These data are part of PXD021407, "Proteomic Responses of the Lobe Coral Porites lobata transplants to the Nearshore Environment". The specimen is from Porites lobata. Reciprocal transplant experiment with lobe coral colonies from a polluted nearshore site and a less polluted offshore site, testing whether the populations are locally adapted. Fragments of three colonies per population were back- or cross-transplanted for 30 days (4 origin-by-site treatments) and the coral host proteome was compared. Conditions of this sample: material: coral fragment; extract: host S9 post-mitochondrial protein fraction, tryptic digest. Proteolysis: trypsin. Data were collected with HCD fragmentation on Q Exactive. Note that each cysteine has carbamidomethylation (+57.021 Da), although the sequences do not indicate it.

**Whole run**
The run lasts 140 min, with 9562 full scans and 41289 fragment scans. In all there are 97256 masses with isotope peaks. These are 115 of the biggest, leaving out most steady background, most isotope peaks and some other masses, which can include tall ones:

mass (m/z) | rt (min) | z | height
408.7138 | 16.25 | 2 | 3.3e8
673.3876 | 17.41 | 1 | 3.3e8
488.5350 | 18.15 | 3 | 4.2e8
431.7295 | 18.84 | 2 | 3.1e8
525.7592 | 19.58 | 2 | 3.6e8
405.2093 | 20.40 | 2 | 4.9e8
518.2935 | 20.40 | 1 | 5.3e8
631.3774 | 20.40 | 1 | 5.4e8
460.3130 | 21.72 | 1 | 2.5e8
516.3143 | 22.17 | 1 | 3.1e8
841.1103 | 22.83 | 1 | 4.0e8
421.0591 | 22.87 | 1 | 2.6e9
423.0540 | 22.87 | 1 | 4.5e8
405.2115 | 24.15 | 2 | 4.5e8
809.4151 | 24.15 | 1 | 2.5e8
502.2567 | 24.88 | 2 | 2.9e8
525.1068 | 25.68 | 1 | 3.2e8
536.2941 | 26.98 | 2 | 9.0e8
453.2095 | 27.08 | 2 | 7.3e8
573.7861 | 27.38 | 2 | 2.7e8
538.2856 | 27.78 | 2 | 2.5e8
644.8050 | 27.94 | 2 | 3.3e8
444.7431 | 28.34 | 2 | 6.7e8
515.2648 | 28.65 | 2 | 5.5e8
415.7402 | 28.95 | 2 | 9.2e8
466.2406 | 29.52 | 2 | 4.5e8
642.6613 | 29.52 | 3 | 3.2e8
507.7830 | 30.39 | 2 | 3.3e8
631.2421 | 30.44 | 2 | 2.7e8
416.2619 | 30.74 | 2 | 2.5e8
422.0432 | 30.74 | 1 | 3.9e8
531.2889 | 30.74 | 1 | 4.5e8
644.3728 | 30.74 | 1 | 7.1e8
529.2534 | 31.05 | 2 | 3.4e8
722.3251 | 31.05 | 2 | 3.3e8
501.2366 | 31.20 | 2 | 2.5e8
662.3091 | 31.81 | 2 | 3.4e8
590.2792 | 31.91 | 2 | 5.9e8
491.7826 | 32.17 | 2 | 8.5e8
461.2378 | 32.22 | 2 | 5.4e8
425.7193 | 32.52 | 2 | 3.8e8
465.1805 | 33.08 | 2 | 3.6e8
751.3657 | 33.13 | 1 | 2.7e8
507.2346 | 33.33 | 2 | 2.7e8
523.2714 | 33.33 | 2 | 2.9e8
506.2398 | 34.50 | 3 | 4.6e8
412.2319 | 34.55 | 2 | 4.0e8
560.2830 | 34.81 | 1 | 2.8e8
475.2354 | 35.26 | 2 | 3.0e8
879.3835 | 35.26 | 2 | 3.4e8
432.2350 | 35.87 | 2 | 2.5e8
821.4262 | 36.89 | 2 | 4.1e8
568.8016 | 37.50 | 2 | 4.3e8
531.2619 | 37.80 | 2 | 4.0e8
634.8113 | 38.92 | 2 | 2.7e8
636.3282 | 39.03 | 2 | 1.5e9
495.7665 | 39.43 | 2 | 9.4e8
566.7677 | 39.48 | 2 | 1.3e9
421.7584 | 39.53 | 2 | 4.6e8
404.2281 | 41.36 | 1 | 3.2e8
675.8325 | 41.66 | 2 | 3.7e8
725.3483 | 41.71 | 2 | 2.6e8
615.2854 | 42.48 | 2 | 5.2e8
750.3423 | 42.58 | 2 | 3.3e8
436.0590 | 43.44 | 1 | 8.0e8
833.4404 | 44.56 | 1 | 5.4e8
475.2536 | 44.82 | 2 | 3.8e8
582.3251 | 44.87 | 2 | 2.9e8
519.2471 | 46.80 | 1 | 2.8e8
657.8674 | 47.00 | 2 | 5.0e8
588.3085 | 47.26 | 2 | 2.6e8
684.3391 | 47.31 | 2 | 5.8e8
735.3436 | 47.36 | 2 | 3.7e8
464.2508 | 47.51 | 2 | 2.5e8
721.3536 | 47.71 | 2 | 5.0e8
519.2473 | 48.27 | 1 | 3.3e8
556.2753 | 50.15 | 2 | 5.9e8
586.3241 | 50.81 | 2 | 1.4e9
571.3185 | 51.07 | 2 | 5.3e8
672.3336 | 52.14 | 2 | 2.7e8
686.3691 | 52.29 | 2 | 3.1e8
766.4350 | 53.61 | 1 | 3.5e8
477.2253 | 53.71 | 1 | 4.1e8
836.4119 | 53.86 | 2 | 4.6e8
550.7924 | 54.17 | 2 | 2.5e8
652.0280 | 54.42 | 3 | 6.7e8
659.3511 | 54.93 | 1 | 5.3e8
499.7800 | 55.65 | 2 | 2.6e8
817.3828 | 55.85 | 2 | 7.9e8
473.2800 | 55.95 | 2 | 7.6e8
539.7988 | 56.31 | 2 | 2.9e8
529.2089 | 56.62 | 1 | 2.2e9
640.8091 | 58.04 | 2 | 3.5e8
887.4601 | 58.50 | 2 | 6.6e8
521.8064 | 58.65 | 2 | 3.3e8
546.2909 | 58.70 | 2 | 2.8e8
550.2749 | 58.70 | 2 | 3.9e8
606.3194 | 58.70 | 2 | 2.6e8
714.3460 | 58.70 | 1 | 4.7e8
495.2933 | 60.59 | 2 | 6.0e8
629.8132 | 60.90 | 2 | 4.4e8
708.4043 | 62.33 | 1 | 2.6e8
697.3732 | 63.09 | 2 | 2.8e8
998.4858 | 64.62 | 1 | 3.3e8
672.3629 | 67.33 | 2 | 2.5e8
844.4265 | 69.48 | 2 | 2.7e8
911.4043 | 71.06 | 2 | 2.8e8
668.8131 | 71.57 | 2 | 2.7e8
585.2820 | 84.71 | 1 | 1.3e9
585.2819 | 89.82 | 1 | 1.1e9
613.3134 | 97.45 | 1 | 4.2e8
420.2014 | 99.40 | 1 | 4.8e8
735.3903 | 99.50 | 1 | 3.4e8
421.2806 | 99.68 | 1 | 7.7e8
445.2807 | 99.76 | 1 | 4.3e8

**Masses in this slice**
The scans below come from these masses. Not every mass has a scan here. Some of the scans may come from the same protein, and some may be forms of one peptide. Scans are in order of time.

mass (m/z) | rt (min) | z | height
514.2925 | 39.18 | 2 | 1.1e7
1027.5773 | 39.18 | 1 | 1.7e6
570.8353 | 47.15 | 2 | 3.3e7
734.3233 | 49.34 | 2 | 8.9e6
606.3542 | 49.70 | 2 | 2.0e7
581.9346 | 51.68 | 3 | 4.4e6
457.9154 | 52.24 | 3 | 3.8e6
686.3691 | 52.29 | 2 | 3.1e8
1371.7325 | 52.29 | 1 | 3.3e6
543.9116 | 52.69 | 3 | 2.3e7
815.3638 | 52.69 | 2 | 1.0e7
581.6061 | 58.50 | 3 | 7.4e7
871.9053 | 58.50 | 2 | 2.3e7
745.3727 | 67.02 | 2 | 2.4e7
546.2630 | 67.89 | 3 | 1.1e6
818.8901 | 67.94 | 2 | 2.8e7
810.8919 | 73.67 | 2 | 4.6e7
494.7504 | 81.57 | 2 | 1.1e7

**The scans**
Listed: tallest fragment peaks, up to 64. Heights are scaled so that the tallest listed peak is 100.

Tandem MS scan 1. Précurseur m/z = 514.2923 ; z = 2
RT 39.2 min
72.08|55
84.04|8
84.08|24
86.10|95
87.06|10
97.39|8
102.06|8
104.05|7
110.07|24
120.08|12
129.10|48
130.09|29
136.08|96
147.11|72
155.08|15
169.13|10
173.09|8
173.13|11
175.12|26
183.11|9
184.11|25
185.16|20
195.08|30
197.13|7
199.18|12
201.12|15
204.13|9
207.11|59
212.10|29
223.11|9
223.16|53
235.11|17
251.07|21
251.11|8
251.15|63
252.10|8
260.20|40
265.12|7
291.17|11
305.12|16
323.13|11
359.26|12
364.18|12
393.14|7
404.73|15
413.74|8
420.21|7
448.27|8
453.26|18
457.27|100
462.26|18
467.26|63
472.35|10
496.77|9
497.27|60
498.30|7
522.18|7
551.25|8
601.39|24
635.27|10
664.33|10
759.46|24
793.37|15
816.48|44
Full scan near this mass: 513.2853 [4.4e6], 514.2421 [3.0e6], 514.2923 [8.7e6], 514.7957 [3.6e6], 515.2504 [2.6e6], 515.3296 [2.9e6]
Candidate peptides: {"NPGGTEIVLK": 0.99}
Source protein: ADF-H domain-containing protein (PLOB_00042993, A0ABN8N3I1)
Fragment annotation: 457.27 is y9++ | 86.10 is imm. L/I | 147.11 is y1 | 72.08 is imm. V | 129.10 is y1-H2O | 816.48 is y8 | 260.20 is y2 | 195.08 is b2-NH3 | 212.10 is b2 | 130.09 is y1-NH3 | 184.11 is a2 | 759.46 is y7 | 601.39 is y5 | 84.08 is imm. K-NH3 | 155.08 is PG internal | 359.26 is y3 | 87.06 is a1 | 472.35 is y4 | 84.04 is imm. E-H2O | 448.27 is y9-H2O++ | 102.06 is imm. E | 252.10 is b3-NH3 | 251.11 is b3-H2O

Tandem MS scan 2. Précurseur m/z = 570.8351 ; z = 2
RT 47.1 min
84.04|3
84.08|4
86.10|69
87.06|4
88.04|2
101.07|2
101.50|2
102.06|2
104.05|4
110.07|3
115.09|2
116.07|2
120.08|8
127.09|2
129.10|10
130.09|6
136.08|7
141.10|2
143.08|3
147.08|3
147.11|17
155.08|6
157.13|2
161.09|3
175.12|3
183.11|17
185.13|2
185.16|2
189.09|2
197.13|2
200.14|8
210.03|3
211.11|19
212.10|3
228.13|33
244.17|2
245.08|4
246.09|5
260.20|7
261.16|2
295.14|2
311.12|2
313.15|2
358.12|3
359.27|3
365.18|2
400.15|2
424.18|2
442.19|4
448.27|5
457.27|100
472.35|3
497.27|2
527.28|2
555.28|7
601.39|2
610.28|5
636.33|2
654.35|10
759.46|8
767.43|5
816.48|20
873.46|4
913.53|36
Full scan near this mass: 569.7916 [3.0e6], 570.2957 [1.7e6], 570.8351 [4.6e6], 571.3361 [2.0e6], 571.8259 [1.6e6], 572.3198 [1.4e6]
Against scan 1, the neutral mass is about 113.09 Da heavier. Shared peaks include that scan's y1, y2, y3, y4, y5, y7, y8 and y9++.
Candidate peptides: {"LNPGGTEIVLK": 0.99}
Source protein: ADF-H domain-containing protein (PLOB_00042993, A0ABN8N3I1)
Fragment annotation: 457.27 is y9++ | 86.10 is imm. L/I | 913.53 is y9 | 228.13 is b2 | 816.48 is y8 | 211.11 is b2-NH3 | 147.11 is y1 | 129.10 is y1-H2O | 200.14 is a2 | 759.46 is y7 | 260.20 is y2 | 555.28 is PGGTEI internal | 155.08 is PG internal | 130.09 is y1-NH3 | 448.27 is y9-H2O++ | 442.19 is PGGTE internal | 87.06 is imm. N | 84.08 is imm. K-NH3 | 359.27 is y3 | 212.10 is NP internal | 472.35 is y4 | 84.04 is imm. E-H2O | 313.15 is PGGT internal | 365.18 is b4-NH3 | 601.39 is y5 | 127.09 is PG-CO internal | 102.06 is imm. E

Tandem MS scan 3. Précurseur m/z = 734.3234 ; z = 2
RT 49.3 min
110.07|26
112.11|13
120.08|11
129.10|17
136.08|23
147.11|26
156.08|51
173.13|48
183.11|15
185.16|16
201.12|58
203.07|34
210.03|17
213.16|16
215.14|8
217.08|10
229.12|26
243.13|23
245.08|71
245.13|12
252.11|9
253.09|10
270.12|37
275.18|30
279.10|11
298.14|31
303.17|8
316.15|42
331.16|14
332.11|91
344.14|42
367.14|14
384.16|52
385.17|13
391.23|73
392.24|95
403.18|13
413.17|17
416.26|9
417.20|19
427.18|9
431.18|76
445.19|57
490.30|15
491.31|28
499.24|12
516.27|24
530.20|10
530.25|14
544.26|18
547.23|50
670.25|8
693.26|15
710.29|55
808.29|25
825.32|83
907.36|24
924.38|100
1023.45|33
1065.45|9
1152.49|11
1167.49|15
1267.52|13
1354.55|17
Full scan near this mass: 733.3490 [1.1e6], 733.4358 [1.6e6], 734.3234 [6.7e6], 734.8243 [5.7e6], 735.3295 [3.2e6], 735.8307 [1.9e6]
Candidate peptides: {"ISDEVVDYYNNH": 0.99}
Source protein: ADF-H domain-containing protein (PLOB_00042993, A0ABN8N3I1)
Fragment annotation: 924.38 is y7 | 332.11 is SDE internal | 825.32 is y6 | 431.18 is SDEV internal | 245.08 is DE internal | 201.12 is b2 | 445.19 is b4 | 710.29 is y5 | 384.16 is y3 | 156.08 is y1 | 547.23 is y4 | 173.13 is a2 | 316.15 is b3 | 344.14 is DEV internal | 270.12 is y2 | 203.07 is SD internal | 1023.45 is y8 | 298.14 is b3-H2O | 110.07 is imm. H | 229.12 is EV internal | 808.29 is y6-NH3 | 516.27 is a5 | 907.36 is y7-NH3 | 136.08 is imm. Y | 417.20 is a4 | 544.26 is b5 | 1354.55 is y11 | 183.11 is b2-H2O | 693.26 is y5-NH3 | 367.14 is y3-NH3 | 1267.52 is y10 | 279.10 is DY internal | 1152.49 is y9 | 253.09 is y2-NH3 | 217.08 is DE-CO internal | 530.20 is y4-NH3 | 252.11 is y2-H2O | 427.18 is b4-H2O

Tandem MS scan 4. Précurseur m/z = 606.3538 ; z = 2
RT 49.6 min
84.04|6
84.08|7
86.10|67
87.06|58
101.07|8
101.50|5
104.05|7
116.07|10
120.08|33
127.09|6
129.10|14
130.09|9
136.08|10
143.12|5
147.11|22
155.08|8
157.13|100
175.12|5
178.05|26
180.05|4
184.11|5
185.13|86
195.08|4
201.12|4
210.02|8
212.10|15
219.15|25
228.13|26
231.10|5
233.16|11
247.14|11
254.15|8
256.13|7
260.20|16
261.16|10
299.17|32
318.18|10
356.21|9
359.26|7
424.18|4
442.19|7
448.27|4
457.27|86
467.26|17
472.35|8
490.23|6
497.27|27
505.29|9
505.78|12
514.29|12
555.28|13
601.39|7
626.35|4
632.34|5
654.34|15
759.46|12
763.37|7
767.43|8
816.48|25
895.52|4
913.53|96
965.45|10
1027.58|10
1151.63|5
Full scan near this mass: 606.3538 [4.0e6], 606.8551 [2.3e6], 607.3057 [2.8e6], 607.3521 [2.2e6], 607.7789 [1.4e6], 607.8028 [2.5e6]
Relative to scan 2, the neutral mass is about 71.04 Da heavier. Shared peaks include that scan's y2, y3, y4, y5, y7, y8, y9 and y9++. Moved by the same mass: scan 2's b2 to 299.17 (b3 here).
Candidate peptides: {"ALNPGGTEIVLK": 0.99}
Source protein: ADF-H domain-containing protein (PLOB_00042993, A0ABN8N3I1)
Fragment annotation: 157.13 is a2 | 913.53 is y9 | 457.27 is y9++ | 185.13 is b2 | 86.10 is imm. L/I | 87.06 is imm. N | 299.17 is b3 | 228.13 is LN internal | 816.48 is y8 | 147.11 is y1 | 260.20 is y2 | 212.10 is NP internal | 129.10 is y1-H2O | 555.28 is PGGTEI internal | 759.46 is y7 | 505.78 is y10-NH3++ | 514.29 is y10++ | 1027.58 is y10 | 130.09 is y1-NH3 | 505.29 is y10-H2O++ | 472.35 is y4 | 155.08 is PG internal | 442.19 is PGGTE internal | 84.08 is imm. K-NH3 | 359.26 is y3 | 601.39 is y5 | 84.04 is imm. E-H2O | 127.09 is PG-CO internal | 231.10 is TE internal | 184.11 is NP-CO internal | 448.27 is y9-H2O++ | 895.52 is y9-H2O

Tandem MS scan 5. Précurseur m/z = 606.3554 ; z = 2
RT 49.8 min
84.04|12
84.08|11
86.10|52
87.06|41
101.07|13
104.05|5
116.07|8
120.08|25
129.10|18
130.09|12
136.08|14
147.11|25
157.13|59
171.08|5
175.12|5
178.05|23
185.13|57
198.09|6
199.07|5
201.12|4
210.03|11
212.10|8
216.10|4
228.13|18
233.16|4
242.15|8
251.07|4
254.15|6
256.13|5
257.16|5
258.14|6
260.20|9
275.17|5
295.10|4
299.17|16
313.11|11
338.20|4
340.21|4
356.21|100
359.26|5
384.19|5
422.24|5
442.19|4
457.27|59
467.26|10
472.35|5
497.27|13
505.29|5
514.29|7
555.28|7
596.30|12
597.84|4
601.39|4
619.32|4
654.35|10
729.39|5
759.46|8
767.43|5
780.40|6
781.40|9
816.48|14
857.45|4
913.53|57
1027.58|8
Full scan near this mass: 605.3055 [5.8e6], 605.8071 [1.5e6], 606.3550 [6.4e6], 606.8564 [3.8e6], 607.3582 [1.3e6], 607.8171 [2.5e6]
The same precursor as scan 4 and at about the same time. The peaks in common include scan 4's y4, y5, y7, y8, y9, y9++, y10 and y10++.
Candidate peptides: {"ALNPGGTEIVLK": 0.99}
Source protein: ADF-H domain-containing protein (PLOB_00042993, A0ABN8N3I1)
Fragment annotation: 157.13 is a2 | 457.27 is y9++ | 185.13 is b2 | 913.53 is y9 | 86.10 is imm. L/I | 87.06 is imm. N | 147.11 is y1 | 228.13 is LN internal | 129.10 is y1-H2O | 299.17 is b3 | 816.48 is y8 | 130.09 is y1-NH3 | 84.04 is imm. E-H2O | 84.08 is imm. K-NH3 | 260.20 is y2 | 759.46 is y7 | 212.10 is NP internal | 1027.58 is y10 | 555.28 is PGGTEI internal | 514.29 is y10++ | 198.09 is GGT-H2O internal | 359.26 is y3 | 472.35 is y4 | 505.29 is y10-H2O++ | 442.19 is PGGTE internal | 597.84 is precursor-NH3++ | 216.10 is GGT internal | 601.39 is y5

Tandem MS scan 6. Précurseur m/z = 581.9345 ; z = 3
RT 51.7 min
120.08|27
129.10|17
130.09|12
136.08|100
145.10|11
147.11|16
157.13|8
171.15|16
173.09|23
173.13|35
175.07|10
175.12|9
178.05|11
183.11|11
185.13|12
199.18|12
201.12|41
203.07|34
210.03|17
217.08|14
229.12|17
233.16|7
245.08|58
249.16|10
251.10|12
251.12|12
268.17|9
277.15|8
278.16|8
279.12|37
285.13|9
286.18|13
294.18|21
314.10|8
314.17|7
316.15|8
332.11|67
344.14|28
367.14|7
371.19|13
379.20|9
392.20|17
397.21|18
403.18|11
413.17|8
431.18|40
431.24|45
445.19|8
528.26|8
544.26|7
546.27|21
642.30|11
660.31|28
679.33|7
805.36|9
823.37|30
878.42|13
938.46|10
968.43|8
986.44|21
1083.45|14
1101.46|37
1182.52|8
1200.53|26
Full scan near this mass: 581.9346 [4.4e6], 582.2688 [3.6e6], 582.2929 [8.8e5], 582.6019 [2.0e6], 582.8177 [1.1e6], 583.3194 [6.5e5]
Compared with scan 3, the neutral mass is about 276.15 Da heavier. The peaks in common include that scan's b2, b3, b4 and b5. Shifted by that mass: scan 3's y2 to 546.27 (y4 here), y3 to 660.31 (y5 here), y4 to 823.37 (y6 here), y5 to 986.44 (y7 here), y6 to 1101.46 (y8 here).
Candidate peptides: {"ISDEVVDYYNN(deam)HFK": 0.95, "ISDEVVDYYN(deam)NHFK": 0.05}
Source protein: ADF-H domain-containing protein (PLOB_00042993, A0ABN8N3I1)
Fragment annotation (top candidate): 136.08 is imm. Y | 332.11 is SDE internal | 245.08 is DE internal | 431.24 is y3 | 201.12 is b2 | 431.18 is SDEV internal | 1101.46 is y8 | 173.13 is a2 | 203.07 is SD internal | 823.37 is y6 | 344.14 is DEV internal | 660.31 is y5 | 120.08 is imm. F | 1200.53 is y9 | 294.18 is y2 | 546.27 is y4 | 986.44 is y7 | 229.12 is EV internal | 129.10 is y1-H2O | 147.11 is y1 | 1083.45 is y8-H2O | 217.08 is DE-CO internal | 130.09 is y1-NH3 | 183.11 is b2-H2O | 175.07 is SD-CO internal | 285.13 is HF internal | 445.19 is b4 | 528.26 is y4-H2O | 314.10 is SDE-H2O internal | 316.15 is b3 | 1182.52 is y9-H2O | 277.15 is y2-NH3 | 314.17 is VVD internal | 544.26 is b5 | 367.14 is NN(deam)H internal

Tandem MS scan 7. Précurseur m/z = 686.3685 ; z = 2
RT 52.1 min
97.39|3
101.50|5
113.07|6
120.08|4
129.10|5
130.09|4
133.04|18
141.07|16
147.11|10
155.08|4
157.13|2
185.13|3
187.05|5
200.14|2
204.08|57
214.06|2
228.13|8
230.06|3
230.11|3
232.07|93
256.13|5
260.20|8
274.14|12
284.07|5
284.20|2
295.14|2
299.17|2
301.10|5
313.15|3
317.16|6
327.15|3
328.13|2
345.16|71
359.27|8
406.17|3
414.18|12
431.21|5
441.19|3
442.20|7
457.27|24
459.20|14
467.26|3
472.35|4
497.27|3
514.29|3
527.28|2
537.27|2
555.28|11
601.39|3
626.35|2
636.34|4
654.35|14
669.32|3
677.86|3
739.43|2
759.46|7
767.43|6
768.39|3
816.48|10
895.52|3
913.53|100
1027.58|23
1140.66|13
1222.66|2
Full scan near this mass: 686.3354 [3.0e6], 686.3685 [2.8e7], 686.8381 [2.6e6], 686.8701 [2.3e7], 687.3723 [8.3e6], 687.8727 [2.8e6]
Against scan 5, the neutral mass is about 160.03 Da heavier. Shared peaks include that scan's y4, y5, y7, y8, y9, y9++, y10 and y10++. Shifted by that mass: that scan's b2 to 345.16 (b3 here), b3 to 459.20 (b4 here).
Candidate peptides: {"CALNPGGTEIVLK": 0.99}
Source protein: ADF-H domain-containing protein (PLOB_00042993, A0ABN8N3I1)
Fragment annotation: 913.53 is y9 | 232.07 is b2 | 345.16 is b3 | 204.08 is a2 | 457.27 is y9++ | 1027.58 is y10 | 133.04 is a1 | 459.20 is b4 | 1140.66 is y11 | 555.28 is PGGTEI internal | 147.11 is y1 | 816.48 is y8 | 260.20 is y2 | 359.27 is y3 | 228.13 is LN internal | 759.46 is y7 | 442.20 is PGGTE internal | 317.16 is a3 | 129.10 is y1-H2O | 431.21 is a4 | 472.35 is y4 | 155.08 is PG internal | 130.09 is y1-NH3 | 313.15 is PGGT internal | 514.29 is y10++ | 441.19 is b4-H2O | 895.52 is y9-H2O | 327.15 is b3-H2O | 677.86 is precursor-NH3++ | 601.39 is y5 | 185.13 is AL internal | 214.06 is b2-H2O | 157.13 is AL-CO internal | 200.14 is LN-CO internal | 299.17 is ALN internal

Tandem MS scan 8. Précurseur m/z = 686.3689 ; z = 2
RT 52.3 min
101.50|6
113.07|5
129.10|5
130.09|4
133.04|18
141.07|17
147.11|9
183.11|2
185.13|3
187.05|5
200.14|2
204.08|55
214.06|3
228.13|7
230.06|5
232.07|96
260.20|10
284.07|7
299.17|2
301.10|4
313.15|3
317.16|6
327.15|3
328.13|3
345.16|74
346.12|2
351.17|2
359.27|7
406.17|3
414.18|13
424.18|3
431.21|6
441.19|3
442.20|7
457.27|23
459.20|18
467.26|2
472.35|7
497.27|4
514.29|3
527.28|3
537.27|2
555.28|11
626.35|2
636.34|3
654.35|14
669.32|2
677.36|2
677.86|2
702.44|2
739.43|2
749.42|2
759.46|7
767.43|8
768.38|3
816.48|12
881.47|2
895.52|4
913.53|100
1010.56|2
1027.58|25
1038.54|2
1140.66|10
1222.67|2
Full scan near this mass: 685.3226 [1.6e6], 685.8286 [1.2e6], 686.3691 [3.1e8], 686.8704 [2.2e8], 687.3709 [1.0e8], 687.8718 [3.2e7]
Same precursor as scan 7 and at about the same time. The peaks in common include that scan's y4, y7, y8, y9, y9++, y10, y10++ and y11.
Candidate peptides: {"CALNPGGTEIVLK": 0.99}
Source protein: ADF-H domain-containing protein (PLOB_00042993, A0ABN8N3I1)
Fragment annotation: 913.53 is y9 | 232.07 is b2 | 345.16 is b3 | 204.08 is a2 | 1027.58 is y10 | 457.27 is y9++ | 133.04 is a1 | 459.20 is b4 | 816.48 is y8 | 555.28 is PGGTEI internal | 260.20 is y2 | 1140.66 is y11 | 147.11 is y1 | 759.46 is y7 | 228.13 is LN internal | 359.27 is y3 | 442.20 is PGGTE internal | 472.35 is y4 | 431.21 is a4 | 317.16 is a3 | 129.10 is y1-H2O | 895.52 is y9-H2O | 130.09 is y1-NH3 | 441.19 is b4-H2O | 313.15 is PGGT internal | 514.29 is y10++ | 327.15 is b3-H2O | 185.13 is AL internal | 214.06 is b2-H2O | 677.86 is precursor-NH3++ | 299.17 is ALN internal | 677.36 is precursor-H2O++ | 200.14 is LN-CO internal | 1010.56 is y10-NH3 | 702.44 is y6

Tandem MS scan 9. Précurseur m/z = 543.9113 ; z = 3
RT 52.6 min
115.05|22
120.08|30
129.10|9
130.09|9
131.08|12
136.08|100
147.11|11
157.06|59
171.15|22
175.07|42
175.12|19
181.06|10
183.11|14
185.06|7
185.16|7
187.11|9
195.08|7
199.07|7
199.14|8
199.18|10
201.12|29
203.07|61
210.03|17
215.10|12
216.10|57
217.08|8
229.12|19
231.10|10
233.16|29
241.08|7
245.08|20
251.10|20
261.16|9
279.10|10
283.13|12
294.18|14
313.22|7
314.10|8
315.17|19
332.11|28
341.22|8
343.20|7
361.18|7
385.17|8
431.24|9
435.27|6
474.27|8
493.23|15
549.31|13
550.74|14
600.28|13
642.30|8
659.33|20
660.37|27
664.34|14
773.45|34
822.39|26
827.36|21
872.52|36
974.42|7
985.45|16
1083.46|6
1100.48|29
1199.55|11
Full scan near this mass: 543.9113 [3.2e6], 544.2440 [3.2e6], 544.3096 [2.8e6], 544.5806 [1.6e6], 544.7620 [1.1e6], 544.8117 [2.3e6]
Compared with scan 6, the neutral mass is about 114.07 Da lighter. Recurring here: that scan's y1, y2 and y3.
Candidate peptides: {"SDEVVDYYNNHFK": 0.99}
Source protein: ADF-H domain-containing protein (PLOB_00042993, A0ABN8N3I1)
Fragment annotation: 136.08 is imm. Y | 203.07 is b2 | 175.07 is a2 | 120.08 is imm. F | 201.12 is EV-CO internal | 1100.48 is y8 | 332.11 is b3 | 822.39 is y6 | 171.15 is VV-CO internal | 659.33 is y5 | 251.10 is DY-CO internal | 245.08 is DE internal | 229.12 is EV internal | 985.45 is y7 | 493.23 is y7++ | 294.18 is y2 | 550.74 is y8++ | 600.28 is y9++ | 215.10 is VD internal | 147.11 is y1 | 1199.55 is y9 | 279.10 is DY internal | 129.10 is y1-H2O | 130.09 is y1-NH3 | 187.11 is VD-CO internal | 431.24 is y3 | 642.30 is y5-NH3 | 217.08 is DE-CO internal | 314.10 is b3-H2O | 199.14 is VV internal | 185.06 is b2-H2O | 1083.46 is y8-NH3

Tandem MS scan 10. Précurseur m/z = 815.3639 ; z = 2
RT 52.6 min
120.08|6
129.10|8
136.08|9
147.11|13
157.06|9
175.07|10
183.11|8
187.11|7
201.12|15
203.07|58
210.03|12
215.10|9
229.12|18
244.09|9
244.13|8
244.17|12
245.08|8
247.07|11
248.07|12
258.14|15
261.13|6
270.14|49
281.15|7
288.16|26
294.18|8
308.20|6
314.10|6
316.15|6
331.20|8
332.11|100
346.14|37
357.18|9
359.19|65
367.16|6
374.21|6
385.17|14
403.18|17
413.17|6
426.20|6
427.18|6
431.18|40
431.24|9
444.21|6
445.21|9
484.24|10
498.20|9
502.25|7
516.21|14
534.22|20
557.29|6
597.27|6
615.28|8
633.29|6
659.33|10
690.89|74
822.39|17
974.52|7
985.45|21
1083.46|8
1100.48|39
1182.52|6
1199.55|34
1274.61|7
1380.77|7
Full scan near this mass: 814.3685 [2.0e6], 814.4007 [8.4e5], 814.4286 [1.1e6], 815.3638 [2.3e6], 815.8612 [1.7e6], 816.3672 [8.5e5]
Same neutral mass as scan 9, in a different charge state and at about the same time. The peaks in common include that scan's y1, y2, y3, y5, y6, y7, y8 and y9.
Candidate peptides: {"SDEVVDYYNNHFK": 0.99}
Source protein: ADF-H domain-containing protein (PLOB_00042993, A0ABN8N3I1)
Fragment annotation: 332.11 is b3 | 203.07 is b2 | 431.18 is b4 | 1100.48 is y8 | 1199.55 is y9 | 985.45 is y7 | 229.12 is EV internal | 822.39 is y6 | 403.18 is y6-NH3++ | 201.12 is EV-CO internal | 147.11 is y1 | 175.07 is a2 | 659.33 is y5 | 215.10 is VD internal | 136.08 is imm. Y | 431.24 is y3 | 129.10 is y1-H2O | 294.18 is y2 | 245.08 is DE internal | 1083.46 is y8-NH3 | 187.11 is VD-CO internal | 1182.52 is y9-NH3 | 314.10 is b3-H2O | 413.17 is b4-H2O | 120.08 is imm. F

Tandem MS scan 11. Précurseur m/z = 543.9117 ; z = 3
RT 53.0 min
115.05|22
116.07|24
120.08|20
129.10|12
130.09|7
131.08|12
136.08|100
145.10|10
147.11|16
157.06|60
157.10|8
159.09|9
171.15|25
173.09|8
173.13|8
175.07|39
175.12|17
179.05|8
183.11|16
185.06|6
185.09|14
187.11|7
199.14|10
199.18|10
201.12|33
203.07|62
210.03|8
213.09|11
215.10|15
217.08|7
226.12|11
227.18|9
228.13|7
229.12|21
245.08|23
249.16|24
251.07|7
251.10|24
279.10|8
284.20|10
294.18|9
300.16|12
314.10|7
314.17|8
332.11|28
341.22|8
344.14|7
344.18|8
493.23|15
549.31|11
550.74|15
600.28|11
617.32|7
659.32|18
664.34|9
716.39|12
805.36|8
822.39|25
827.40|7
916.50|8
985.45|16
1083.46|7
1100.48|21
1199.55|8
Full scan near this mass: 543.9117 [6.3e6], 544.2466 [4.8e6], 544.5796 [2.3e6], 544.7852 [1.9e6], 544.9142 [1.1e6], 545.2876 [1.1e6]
Same neutral mass as scan 10, in a different charge state and at about the same time. The peaks in common include scan 10's b3, y1, y2, y5, y6, y7, y8 and y9.
Candidate peptides: {"SDEVVDYYNNHFK": 0.99}
Source protein: ADF-H domain-containing protein (PLOB_00042993, A0ABN8N3I1)
Fragment annotation: 136.08 is imm. Y | 203.07 is b2 | 175.07 is a2 | 201.12 is EV-CO internal | 332.11 is b3 | 822.39 is y6 | 171.15 is VV-CO internal | 251.10 is DY-CO internal | 245.08 is DE internal | 229.12 is EV internal | 1100.48 is y8 | 120.08 is imm. F | 659.32 is y5 | 985.45 is y7 | 147.11 is y1 | 215.10 is VD internal | 493.23 is y7++ | 550.74 is y8++ | 129.10 is y1-H2O | 600.28 is y9++ | 199.14 is VV internal | 294.18 is y2 | 279.10 is DY internal | 1199.55 is y9 | 314.17 is VVD internal | 805.36 is y6-NH3 | 130.09 is y1-NH3 | 344.14 is DEV internal | 1083.46 is y8-NH3 | 314.10 is b3-H2O | 217.08 is DE-CO internal | 187.11 is VD-CO internal | 185.06 is b2-H2O

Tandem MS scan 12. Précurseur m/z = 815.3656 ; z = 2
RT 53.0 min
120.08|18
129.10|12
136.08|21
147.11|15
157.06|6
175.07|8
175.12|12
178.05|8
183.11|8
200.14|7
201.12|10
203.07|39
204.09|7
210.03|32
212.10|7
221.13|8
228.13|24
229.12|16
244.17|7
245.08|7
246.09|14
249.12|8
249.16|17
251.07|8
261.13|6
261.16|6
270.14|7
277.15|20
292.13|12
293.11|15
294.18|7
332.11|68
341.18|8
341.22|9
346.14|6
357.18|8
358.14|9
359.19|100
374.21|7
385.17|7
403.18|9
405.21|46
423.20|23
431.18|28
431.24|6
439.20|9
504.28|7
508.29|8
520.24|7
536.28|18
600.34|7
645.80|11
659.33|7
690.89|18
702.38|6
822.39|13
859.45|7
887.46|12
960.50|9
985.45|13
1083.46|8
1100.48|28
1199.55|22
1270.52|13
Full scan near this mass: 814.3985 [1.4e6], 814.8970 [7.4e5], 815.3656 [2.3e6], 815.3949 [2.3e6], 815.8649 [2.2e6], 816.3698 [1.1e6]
The same neutral mass as scan 11, in a different charge state and at about the same time. Shared peaks include that scan's b3, y1, y2, y5, y6, y7, y8 and y9.
Candidate peptides: {"SDEVVDYYNNHFK": 0.99}
Source protein: ADF-H domain-containing protein (PLOB_00042993, A0ABN8N3I1)
Fragment annotation: 332.11 is b3 | 203.07 is b2 | 431.18 is b4 | 1100.48 is y8 | 1199.55 is y9 | 136.08 is imm. Y | 277.15 is y2-NH3 | 120.08 is imm. F | 147.11 is y1 | 985.45 is y7 | 822.39 is y6 | 129.10 is y1-H2O | 403.18 is y6-NH3++ | 175.07 is a2 | 1083.46 is y8-NH3 | 294.18 is y2 | 659.33 is y5 | 431.24 is y3

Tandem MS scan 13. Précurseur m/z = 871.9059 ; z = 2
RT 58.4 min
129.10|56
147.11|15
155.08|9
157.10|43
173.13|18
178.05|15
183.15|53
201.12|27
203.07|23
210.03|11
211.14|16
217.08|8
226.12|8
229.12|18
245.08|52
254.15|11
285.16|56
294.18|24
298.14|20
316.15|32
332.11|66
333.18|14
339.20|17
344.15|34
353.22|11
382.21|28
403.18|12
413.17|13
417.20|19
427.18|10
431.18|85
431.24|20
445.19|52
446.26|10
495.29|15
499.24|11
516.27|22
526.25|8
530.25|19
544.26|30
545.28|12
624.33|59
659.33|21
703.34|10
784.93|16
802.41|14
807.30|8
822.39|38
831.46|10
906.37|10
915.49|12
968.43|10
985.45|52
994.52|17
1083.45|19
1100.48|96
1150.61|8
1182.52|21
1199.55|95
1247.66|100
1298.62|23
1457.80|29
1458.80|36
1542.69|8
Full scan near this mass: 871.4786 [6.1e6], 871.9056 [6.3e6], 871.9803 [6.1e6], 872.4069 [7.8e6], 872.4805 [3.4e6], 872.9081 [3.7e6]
Compared with scan 6, the neutral mass is about 0.98 Da lighter. The peaks in common include that scan's b2, b3, b4, b5, y1, y2 and y3. Shifted by that mass: that scan's y4 to 545.28, y5 to 659.33, y6 to 822.39, y7 to 985.45, y8 to 1100.48.
Candidate peptides: {"ISDEVVDYYNNHFK": 0.99}
Source protein: ADF-H domain-containing protein (PLOB_00042993, A0ABN8N3I1)
Fragment annotation: 1100.48 is y8 | 1199.55 is y9 | 431.18 is SDEV internal | 332.11 is SDE internal | 129.10 is y1-H2O | 445.19 is b4 | 985.45 is y7 | 822.39 is y6 | 344.15 is DEV internal | 316.15 is b3 | 544.26 is b5 | 201.12 is b2 | 294.18 is y2 | 1298.62 is y10 | 516.27 is a5 | 1182.52 is y9-NH3 | 659.33 is y5 | 431.24 is y3 | 298.14 is b3-H2O | 1083.45 is y8-NH3 | 417.20 is a4 | 173.13 is a2 | 147.11 is y1 | 545.28 is y4 | 427.18 is b4-H2O | 968.43 is y7-NH3 | 1542.69 is y12 | 526.25 is b5-H2O

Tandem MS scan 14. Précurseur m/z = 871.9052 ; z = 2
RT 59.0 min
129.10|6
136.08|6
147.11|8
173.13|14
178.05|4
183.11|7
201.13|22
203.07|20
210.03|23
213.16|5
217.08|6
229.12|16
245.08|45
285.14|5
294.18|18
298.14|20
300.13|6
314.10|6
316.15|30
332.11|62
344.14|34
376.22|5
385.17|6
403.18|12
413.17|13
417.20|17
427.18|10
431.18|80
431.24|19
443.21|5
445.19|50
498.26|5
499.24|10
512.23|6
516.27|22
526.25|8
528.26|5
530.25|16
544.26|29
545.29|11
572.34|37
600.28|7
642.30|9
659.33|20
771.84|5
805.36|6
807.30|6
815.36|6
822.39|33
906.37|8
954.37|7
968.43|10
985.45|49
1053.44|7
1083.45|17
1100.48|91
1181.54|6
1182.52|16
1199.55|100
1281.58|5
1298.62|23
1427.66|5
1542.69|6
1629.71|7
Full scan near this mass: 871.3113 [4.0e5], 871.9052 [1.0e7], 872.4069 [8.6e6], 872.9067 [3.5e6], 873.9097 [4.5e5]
The same precursor as scan 13. The peaks in common include scan 13's y4, y5, y6, y7, y8, y9, y10 and y12.
Candidate peptides: {"ISDEVVDYYNNHFK": 0.99}
Source protein: ADF-H domain-containing protein (PLOB_00042993, A0ABN8N3I1)
Fragment annotation: 1199.55 is y9 | 1100.48 is y8 | 431.18 is SDEV internal | 332.11 is SDE internal | 445.19 is b4 | 985.45 is y7 | 245.08 is DE internal | 344.14 is DEV internal | 822.39 is y6 | 316.15 is b3 | 544.26 is b5 | 1298.62 is y10 | 201.13 is b2 | 516.27 is a5 | 659.33 is y5 | 203.07 is SD internal | 298.14 is b3-H2O | 431.24 is y3 | 294.18 is y2 | 1083.45 is y8-NH3 | 417.20 is a4 | 229.12 is EV internal | 1182.52 is y9-NH3 | 173.13 is a2 | 545.29 is y4 | 427.18 is b4-H2O | 968.43 is y7-NH3 | 642.30 is y5-NH3 | 147.11 is y1 | 526.25 is b5-H2O | 1629.71 is y13 | 600.28 is y9++ | 183.11 is b2-H2O | 1542.69 is y12 | 217.08 is DE-CO internal | 805.36 is y6-NH3 | 136.08 is imm. Y | 815.36 is y13++ | 129.10 is y1-H2O | 314.10 is SDE-H2O internal | 1181.54 is y9-H2O | 1427.66 is y11 | 1281.58 is y10-NH3 | 443.21 is DEVV internal | 528.26 is y4-NH3 | 771.84 is y12++ | 285.14 is HF internal

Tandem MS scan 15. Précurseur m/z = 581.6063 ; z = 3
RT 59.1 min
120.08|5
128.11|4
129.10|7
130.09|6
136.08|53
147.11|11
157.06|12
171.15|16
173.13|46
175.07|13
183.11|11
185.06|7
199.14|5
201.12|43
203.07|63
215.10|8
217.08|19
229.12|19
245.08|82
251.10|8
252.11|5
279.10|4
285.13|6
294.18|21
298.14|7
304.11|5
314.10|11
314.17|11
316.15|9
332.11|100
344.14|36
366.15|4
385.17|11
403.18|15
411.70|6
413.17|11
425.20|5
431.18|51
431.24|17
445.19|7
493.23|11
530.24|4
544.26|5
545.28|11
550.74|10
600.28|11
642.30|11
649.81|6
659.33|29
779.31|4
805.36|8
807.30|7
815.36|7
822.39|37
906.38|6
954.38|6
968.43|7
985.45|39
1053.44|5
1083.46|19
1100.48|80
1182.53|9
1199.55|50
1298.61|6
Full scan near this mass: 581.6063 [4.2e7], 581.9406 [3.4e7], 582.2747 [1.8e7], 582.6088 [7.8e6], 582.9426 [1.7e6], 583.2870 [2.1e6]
Same neutral mass as scan 13, at another charge. Shared peaks include scan 13's y3, y4, y5, y6, y7, y8, y9 and y10.
Candidate peptides: {"ISDEVVDYYNNHFK": 0.99}
Source protein: ADF-H domain-containing protein (PLOB_00042993, A0ABN8N3I1)
Fragment annotation: 332.11 is SDE internal | 245.08 is DE internal | 1100.48 is y8 | 203.07 is SD internal | 136.08 is imm. Y | 431.18 is SDEV internal | 1199.55 is y9 | 173.13 is a2 | 201.12 is b2 | 985.45 is y7 | 822.39 is y6 | 344.14 is DEV internal | 659.33 is y5 | 294.18 is y2 | 1083.46 is y8-NH3 | 217.08 is DE-CO internal | 229.12 is EV internal | 431.24 is y3 | 171.15 is VV-CO internal | 403.18 is y6-NH3++ | 175.07 is SD-CO internal | 183.11 is b2-H2O | 642.30 is y5-NH3 | 314.17 is VVD internal | 545.28 is y4 | 314.10 is SDE-H2O internal | 600.28 is y9++ | 493.23 is y7++ | 147.11 is y1 | 550.74 is y8++ | 1182.53 is y9-NH3 | 316.15 is b3 | 251.10 is DY-CO internal | 215.10 is VD internal | 805.36 is y6-NH3 | 298.14 is b3-H2O | 445.19 is b4 | 968.43 is y7-NH3 | 129.10 is y1-H2O | 185.06 is SD-H2O internal | 815.36 is y13++ | 285.13 is HF internal | 1298.61 is y10 | 130.09 is y1-NH3 | 649.81 is y10++ | 411.70 is y6++ | 199.14 is VV internal | 252.11 is NH internal | 544.26 is b5 | 120.08 is imm. F | 279.10 is DY internal | 366.15 is NNH internal

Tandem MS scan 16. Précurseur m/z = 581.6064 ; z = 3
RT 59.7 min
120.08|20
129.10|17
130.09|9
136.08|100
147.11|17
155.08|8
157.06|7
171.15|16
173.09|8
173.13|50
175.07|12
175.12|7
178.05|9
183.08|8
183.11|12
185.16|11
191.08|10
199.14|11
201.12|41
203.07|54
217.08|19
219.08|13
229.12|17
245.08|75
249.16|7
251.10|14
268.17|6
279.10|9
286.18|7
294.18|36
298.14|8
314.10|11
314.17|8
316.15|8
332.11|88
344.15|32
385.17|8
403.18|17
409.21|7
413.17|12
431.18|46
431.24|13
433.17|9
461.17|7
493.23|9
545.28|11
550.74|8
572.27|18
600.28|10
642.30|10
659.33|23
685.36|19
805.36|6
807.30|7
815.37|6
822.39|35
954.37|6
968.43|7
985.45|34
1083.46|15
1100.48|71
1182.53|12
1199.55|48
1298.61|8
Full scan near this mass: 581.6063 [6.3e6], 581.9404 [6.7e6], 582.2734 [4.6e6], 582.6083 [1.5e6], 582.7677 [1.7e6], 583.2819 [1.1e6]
The same neutral mass as scan 13, in a different charge state. The peaks in common include scan 13's y3, y4, y5, y6, y7, y8, y9 and y10.
Candidate peptides: {"ISDEVVDYYNNHFK": 0.99}
Source protein: ADF-H domain-containing protein (PLOB_00042993, A0ABN8N3I1)
Fragment annotation: 136.08 is imm. Y | 332.11 is SDE internal | 245.08 is DE internal | 1100.48 is y8 | 203.07 is SD internal | 173.13 is a2 | 1199.55 is y9 | 431.18 is SDEV internal | 201.12 is b2 | 294.18 is y2 | 822.39 is y6 | 985.45 is y7 | 344.15 is DEV internal | 659.33 is y5 | 120.08 is imm. F | 217.08 is DE-CO internal | 129.10 is y1-H2O | 229.12 is EV internal | 147.11 is y1 | 403.18 is y6-NH3++ | 171.15 is VV-CO internal | 1083.46 is y8-NH3 | 251.10 is DY-CO internal | 431.24 is y3 | 175.07 is SD-CO internal | 183.11 is b2-H2O | 1182.53 is y9-NH3 | 314.10 is SDE-H2O internal | 199.14 is VV internal | 545.28 is y4 | 600.28 is y9++ | 642.30 is y5-NH3 | 493.23 is y7++ | 279.10 is DY internal | 130.09 is y1-NH3 | 314.17 is VVD internal | 298.14 is b3-H2O | 316.15 is b3 | 1298.61 is y10 | 550.74 is y8++ | 968.43 is y7-NH3 | 805.36 is y6-NH3 | 815.37 is y13++

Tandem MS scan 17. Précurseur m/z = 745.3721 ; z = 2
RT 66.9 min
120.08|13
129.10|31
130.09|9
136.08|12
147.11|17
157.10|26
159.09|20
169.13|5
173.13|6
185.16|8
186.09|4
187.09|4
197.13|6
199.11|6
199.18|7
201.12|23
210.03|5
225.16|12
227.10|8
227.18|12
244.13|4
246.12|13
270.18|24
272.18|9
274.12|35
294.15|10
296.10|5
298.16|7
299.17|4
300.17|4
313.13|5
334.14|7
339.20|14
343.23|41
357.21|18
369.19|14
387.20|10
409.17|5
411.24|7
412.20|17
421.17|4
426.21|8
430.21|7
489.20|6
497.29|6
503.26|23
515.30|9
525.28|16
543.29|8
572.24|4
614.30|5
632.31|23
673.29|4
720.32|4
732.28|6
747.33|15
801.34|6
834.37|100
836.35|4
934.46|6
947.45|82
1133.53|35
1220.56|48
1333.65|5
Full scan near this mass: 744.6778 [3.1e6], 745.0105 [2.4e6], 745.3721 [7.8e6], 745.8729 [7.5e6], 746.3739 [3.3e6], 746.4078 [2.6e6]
Candidate peptides: {"GVISWISDECPVK": 0.99}
Source protein: ADF-H domain-containing protein (PLOB_00042993, A0ABN8N3I1)
Fragment annotation: 834.37 is y7 | 947.45 is y8 | 1220.56 is y10 | 343.23 is y3 | 274.12 is SW internal | 1133.53 is y9 | 129.10 is a2 | 157.10 is b2 | 270.18 is b3 | 201.12 is IS internal | 503.26 is y4 | 632.31 is y5 | 159.09 is imm. W | 357.21 is b4 | 147.11 is y1 | 525.28 is b5-H2O | 747.33 is y6 | 339.20 is b4-H2O | 369.19 is ISW-H2O internal | 246.12 is SW-CO internal | 387.20 is ISW internal | 130.09 is y1-NH3 | 515.30 is a5 | 272.18 is WI-CO internal | 543.29 is b5 | 173.13 is IS-CO internal | 197.13 is PV internal | 1333.65 is y11 | 169.13 is PV-CO internal | 409.17 is y7-NH3++ | 614.30 is y5-H2O | 300.17 is WI internal

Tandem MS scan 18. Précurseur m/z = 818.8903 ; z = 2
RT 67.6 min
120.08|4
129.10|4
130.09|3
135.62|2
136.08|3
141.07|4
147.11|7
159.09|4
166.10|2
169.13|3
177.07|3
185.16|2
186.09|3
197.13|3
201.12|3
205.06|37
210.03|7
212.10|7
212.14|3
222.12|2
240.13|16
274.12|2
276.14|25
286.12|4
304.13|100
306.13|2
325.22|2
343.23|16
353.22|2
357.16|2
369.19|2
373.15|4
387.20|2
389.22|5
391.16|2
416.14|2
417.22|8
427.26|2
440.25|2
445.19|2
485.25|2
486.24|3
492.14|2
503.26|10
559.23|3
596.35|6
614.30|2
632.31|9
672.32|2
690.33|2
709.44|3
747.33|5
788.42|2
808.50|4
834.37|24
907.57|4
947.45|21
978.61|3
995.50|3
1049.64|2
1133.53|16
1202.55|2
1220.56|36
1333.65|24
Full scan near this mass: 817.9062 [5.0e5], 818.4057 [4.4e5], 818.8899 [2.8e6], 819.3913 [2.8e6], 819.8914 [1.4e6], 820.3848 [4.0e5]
Against scan 17, the neutral mass is about 147.04 Da heavier. Shared peaks include scan 17's y4, y5, y6, y7, y8, y9, y10 and y11. Moved by the same mass: scan 17's b2 to 304.13 (b3 here), b3 to 417.22 (b4 here), b5 to 690.33 (b6 here).
Candidate peptides: {"M(ox)GVISWISDECPVK": 0.99}
Source protein: ADF-H domain-containing protein (PLOB_00042993, A0ABN8N3I1)
Fragment annotation: 304.13 is b3 | 205.06 is b2 | 1220.56 is y10 | 276.14 is a3 | 1333.65 is y11 | 834.37 is y7 | 947.45 is y8 | 1133.53 is y9 | 343.23 is y3 | 240.13 is b3-CH4SO | 503.26 is y4 | 632.31 is y5 | 417.22 is b4 | 147.11 is y1 | 389.22 is a4 | 747.33 is y6 | 129.10 is y1-H2O | 141.07 is b2-CH4SO | 286.12 is b3-H2O | 159.09 is imm. W | 486.24 is b5-H2O | 130.09 is y1-NH3 | 177.07 is a2 | 197.13 is PV internal | 169.13 is PV-CO internal | 201.12 is IS internal | 274.12 is SW internal | 387.20 is ISW internal | 353.22 is b4-CH4SO | 690.33 is b6 | 445.19 is ISDE internal | 1202.55 is y10-H2O | 369.19 is ISW-H2O internal | 492.14 is SDEC internal | 440.25 is b5-CH4SO | 325.22 is y3-H2O | 485.25 is y4-H2O | 357.16 is CPV internal | 672.32 is b6-H2O | 614.30 is y5-H2O

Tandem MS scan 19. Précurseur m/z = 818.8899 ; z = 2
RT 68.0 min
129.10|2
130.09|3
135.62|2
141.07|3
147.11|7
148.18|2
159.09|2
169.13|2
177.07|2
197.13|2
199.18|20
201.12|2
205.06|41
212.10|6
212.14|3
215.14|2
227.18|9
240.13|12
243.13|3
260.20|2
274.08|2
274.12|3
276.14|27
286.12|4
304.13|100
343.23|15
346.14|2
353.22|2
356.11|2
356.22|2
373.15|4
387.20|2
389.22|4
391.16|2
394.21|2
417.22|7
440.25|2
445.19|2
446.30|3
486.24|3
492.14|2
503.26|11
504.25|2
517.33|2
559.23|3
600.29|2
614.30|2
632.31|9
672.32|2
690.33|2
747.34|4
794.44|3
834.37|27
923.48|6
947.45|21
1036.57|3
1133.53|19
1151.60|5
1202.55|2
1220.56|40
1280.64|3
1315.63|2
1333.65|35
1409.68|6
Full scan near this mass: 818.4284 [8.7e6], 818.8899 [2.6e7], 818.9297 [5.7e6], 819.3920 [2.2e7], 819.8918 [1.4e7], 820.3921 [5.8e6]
The same precursor as scan 18 and at about the same time. Shared peaks include scan 18's y4, y5, y6, y7, y8, y9, y10 and y11.
Candidate peptides: {"M(ox)GVISWISDECPVK": 0.99}
Source protein: ADF-H domain-containing protein (PLOB_00042993, A0ABN8N3I1)
Fragment annotation: 304.13 is b3 | 205.06 is b2 | 1220.56 is y10 | 1333.65 is y11 | 834.37 is y7 | 276.14 is a3 | 947.45 is y8 | 1133.53 is y9 | 343.23 is y3 | 240.13 is b3-CH4SO | 503.26 is y4 | 632.31 is y5 | 147.11 is y1 | 417.22 is b4 | 747.34 is y6 | 389.22 is a4 | 286.12 is b3-H2O | 486.24 is b5-H2O | 141.07 is b2-CH4SO | 130.09 is y1-NH3 | 274.12 is SW internal | 159.09 is imm. W | 197.13 is PV internal | 129.10 is y1-H2O | 445.19 is ISDE internal | 177.07 is a2 | 1202.55 is y10-H2O | 353.22 is b4-CH4SO | 169.13 is PV-CO internal | 614.30 is y5-H2O | 201.12 is IS internal | 440.25 is b5-CH4SO | 1315.63 is y11-H2O | 690.33 is b6 | 504.25 is b5 | 672.32 is b6-H2O | 387.20 is ISW internal | 492.14 is SDEC internal

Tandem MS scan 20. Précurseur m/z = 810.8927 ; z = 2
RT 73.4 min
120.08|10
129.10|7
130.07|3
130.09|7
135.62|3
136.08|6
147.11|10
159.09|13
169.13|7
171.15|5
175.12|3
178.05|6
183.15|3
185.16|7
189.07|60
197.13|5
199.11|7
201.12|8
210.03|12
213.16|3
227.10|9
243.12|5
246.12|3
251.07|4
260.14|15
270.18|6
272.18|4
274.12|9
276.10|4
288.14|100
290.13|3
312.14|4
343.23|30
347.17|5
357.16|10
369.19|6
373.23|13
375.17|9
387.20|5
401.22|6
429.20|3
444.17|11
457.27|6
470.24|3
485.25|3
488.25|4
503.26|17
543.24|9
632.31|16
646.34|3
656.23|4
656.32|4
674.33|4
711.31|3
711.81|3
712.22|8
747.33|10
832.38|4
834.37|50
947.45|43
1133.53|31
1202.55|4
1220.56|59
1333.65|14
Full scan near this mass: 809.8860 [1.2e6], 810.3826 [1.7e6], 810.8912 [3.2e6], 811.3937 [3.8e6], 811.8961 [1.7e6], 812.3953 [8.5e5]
Compared with scan 19, the neutral mass is about 15.99 Da lighter. The peaks in common include scan 19's y4, y5, y6, y7, y8, y9, y10 and y11. Shifted by that mass: scan 19's b2 to 189.07, b3 to 288.14, b4 to 401.22, b5 to 488.25, b6 to 674.33.
Candidate peptides: {"MGVISWISDECPVK": 0.99}
Source protein: ADF-H domain-containing protein (PLOB_00042993, A0ABN8N3I1)
Fragment annotation: 288.14 is b3 | 189.07 is b2 | 1220.56 is y10 | 834.37 is y7 | 947.45 is y8 | 1133.53 is y9 | 343.23 is y3 | 503.26 is y4 | 632.31 is y5 | 260.14 is a3 | 1333.65 is y11 | 159.09 is imm. W | 373.23 is a4 | 357.16 is CPV internal | 747.33 is y6 | 147.11 is y1 | 274.12 is SW internal | 201.12 is IS internal | 130.09 is y1-NH3 | 185.16 is VI-CO internal | 129.10 is y1-H2O | 169.13 is PV-CO internal | 369.19 is ISW-H2O internal | 401.22 is b4 | 270.18 is GVI internal | 387.20 is ISW internal | 197.13 is PV internal | 488.25 is b5 | 656.32 is b6-H2O | 674.33 is b6 | 1202.55 is y10-H2O | 470.24 is b5-H2O | 246.12 is SW-CO internal | 646.34 is a6 | 485.25 is y4-H2O | 213.16 is VI internal

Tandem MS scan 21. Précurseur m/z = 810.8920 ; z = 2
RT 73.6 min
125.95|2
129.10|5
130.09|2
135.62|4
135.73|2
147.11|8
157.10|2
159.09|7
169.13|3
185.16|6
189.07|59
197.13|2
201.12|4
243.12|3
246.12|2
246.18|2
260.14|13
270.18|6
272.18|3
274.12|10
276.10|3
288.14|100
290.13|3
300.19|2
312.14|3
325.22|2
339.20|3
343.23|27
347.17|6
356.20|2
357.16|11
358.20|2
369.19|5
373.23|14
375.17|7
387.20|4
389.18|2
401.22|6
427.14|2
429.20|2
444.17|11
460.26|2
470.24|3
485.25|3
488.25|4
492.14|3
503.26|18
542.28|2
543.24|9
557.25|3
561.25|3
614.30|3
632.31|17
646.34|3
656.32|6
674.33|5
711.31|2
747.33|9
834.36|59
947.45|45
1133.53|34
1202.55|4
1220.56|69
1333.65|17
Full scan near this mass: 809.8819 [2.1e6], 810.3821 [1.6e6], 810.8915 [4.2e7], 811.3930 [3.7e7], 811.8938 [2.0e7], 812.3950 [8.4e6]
Same precursor as scan 20 and at about the same time. The peaks in common include that scan's y4, y5, y6, y7, y8, y9, y10 and y11.
Candidate peptides: {"MGVISWISDECPVK": 0.99}
Source protein: ADF-H domain-containing protein (PLOB_00042993, A0ABN8N3I1)
Fragment annotation: 288.14 is b3 | 1220.56 is y10 | 189.07 is b2 | 834.36 is y7 | 947.45 is y8 | 1133.53 is y9 | 343.23 is y3 | 503.26 is y4 | 632.31 is y5 | 1333.65 is y11 | 373.23 is a4 | 260.14 is a3 | 357.16 is CPV internal | 274.12 is SW internal | 747.33 is y6 | 147.11 is y1 | 159.09 is imm. W | 270.18 is GVI internal | 401.22 is b4 | 656.32 is b6-H2O | 674.33 is b6 | 369.19 is ISW-H2O internal | 129.10 is y1-H2O | 201.12 is IS internal | 387.20 is ISW internal | 1202.55 is y10-H2O | 488.25 is b5 | 470.24 is b5-H2O | 646.34 is a6 | 492.14 is SDEC internal | 169.13 is PV-CO internal | 614.30 is y5-H2O | 485.25 is y4-H2O | 130.09 is y1-NH3 | 325.22 is y3-H2O | 197.13 is PV internal | 460.26 is a5 | 300.19 is VIS internal | 246.18 is y2 | 157.10 is GV internal | 246.12 is SW-CO internal

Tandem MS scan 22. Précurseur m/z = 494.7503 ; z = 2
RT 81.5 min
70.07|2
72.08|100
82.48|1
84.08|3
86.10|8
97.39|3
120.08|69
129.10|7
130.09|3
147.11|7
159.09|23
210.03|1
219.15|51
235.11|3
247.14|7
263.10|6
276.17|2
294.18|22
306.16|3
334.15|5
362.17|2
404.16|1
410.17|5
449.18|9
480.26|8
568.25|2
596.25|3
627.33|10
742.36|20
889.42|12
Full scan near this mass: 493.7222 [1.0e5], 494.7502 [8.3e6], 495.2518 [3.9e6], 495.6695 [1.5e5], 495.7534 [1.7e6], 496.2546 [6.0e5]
Candidate peptides: {"VFDFWFK": 0.99}
Source protein: ADF-H domain-containing protein (PLOB_00042993, A0ABN8N3I1)
Fragment annotation: 72.08 is imm. V | 120.08 is imm. F | 219.15 is a2 | 159.09 is imm. W | 294.18 is y2 | 742.36 is y5 | 889.42 is y6 | 627.33 is y4 | 449.18 is DFW internal | 480.26 is y3 | 147.11 is y1 | 247.14 is b2 | 129.10 is y1-H2O | 263.10 is FD internal | 334.15 is FW internal | 410.17 is FDF internal | 84.08 is imm. K-NH3 | 306.16 is FW-CO internal | 130.09 is y1-NH3 | 235.11 is FD-CO internal | 596.25 is FDFW internal | 362.17 is b3 | 276.17 is y2-H2O

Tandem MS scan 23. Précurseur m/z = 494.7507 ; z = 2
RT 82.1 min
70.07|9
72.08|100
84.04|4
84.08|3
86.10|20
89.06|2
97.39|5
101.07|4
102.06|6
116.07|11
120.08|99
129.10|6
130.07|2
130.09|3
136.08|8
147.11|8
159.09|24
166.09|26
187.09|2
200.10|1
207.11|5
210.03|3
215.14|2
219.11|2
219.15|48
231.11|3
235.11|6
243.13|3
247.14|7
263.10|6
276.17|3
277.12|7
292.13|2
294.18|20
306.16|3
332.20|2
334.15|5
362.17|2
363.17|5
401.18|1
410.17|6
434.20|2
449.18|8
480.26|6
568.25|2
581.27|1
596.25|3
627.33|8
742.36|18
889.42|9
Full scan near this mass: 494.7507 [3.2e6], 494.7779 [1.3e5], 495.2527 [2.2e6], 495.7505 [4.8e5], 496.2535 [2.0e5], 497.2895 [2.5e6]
Same precursor as scan 22. The peaks in common include scan 22's b2, b3, y1, y2, y3, y4, y5 and y6.
Candidate peptides: {"VFDFWFK": 0.99}
Source protein: ADF-H domain-containing protein (PLOB_00042993, A0ABN8N3I1)
Fragment annotation: 72.08 is imm. V | 120.08 is imm. F | 219.15 is a2 | 159.09 is imm. W | 294.18 is y2 | 742.36 is y5 | 889.42 is y6 | 449.18 is DFW internal | 627.33 is y4 | 147.11 is y1 | 247.14 is b2 | 235.11 is FD-CO internal | 129.10 is y1-H2O | 480.26 is y3 | 263.10 is FD internal | 410.17 is FDF internal | 363.17 is y5-NH3++ | 334.15 is FW internal | 306.16 is FW-CO internal | 596.25 is FDFW internal | 130.09 is y1-NH3 | 84.08 is imm. K-NH3 | 276.17 is y2-H2O | 362.17 is b3

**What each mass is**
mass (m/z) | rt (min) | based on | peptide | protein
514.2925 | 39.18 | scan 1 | NPGGTEIVLK | ADF-H domain-containing protein (A0ABN8N3I1)
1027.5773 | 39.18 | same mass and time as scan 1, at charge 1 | NPGGTEIVLK | ADF-H domain-containing protein (A0ABN8N3I1)
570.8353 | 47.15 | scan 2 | LNPGGTEIVLK | ADF-H domain-containing protein (A0ABN8N3I1)
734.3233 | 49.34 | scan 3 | ISDEVVDYYNNH | ADF-H domain-containing protein (A0ABN8N3I1)
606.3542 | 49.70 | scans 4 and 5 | ALNPGGTEIVLK | ADF-H domain-containing protein (A0ABN8N3I1)
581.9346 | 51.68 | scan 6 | ISDEVVDYYNN(deam)HFK (site uncertain) | ADF-H domain-containing protein (A0ABN8N3I1)
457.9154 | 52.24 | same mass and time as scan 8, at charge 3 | CALNPGGTEIVLK | ADF-H domain-containing protein (A0ABN8N3I1)
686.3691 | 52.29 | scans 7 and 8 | CALNPGGTEIVLK | ADF-H domain-containing protein (A0ABN8N3I1)
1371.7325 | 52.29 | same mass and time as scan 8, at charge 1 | CALNPGGTEIVLK | ADF-H domain-containing protein (A0ABN8N3I1)
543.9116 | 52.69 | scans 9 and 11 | SDEVVDYYNNHFK | ADF-H domain-containing protein (A0ABN8N3I1)
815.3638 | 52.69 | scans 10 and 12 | SDEVVDYYNNHFK | ADF-H domain-containing protein (A0ABN8N3I1)
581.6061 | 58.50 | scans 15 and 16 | ISDEVVDYYNNHFK | ADF-H domain-containing protein (A0ABN8N3I1)
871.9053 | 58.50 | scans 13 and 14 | ISDEVVDYYNNHFK | ADF-H domain-containing protein (A0ABN8N3I1)
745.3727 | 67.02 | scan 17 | GVISWISDECPVK | ADF-H domain-containing protein (A0ABN8N3I1)
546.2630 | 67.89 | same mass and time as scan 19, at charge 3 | M(ox)GVISWISDECPVK | ADF-H domain-containing protein (A0ABN8N3I1)
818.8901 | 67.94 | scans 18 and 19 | M(ox)GVISWISDECPVK | ADF-H domain-containing protein (A0ABN8N3I1)
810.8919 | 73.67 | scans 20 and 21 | MGVISWISDECPVK | ADF-H domain-containing protein (A0ABN8N3I1)
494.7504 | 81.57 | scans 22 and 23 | VFDFWFK | ADF-H domain-containing protein (A0ABN8N3I1)

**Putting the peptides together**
- Scans 1, 2, 3, 4, 5, 6, 7, 8, 9, 10, 11, 12, 13, 14, 15, 16, 17, 18, 19, 20, 21, 22 and 23: 10 peptides of ADF-H domain-containing protein (PLOB_00042993, A0ABN8N3I1). These scans cover residues 6-19, 29-41, 81-87 and 96-109 of its 149 residues.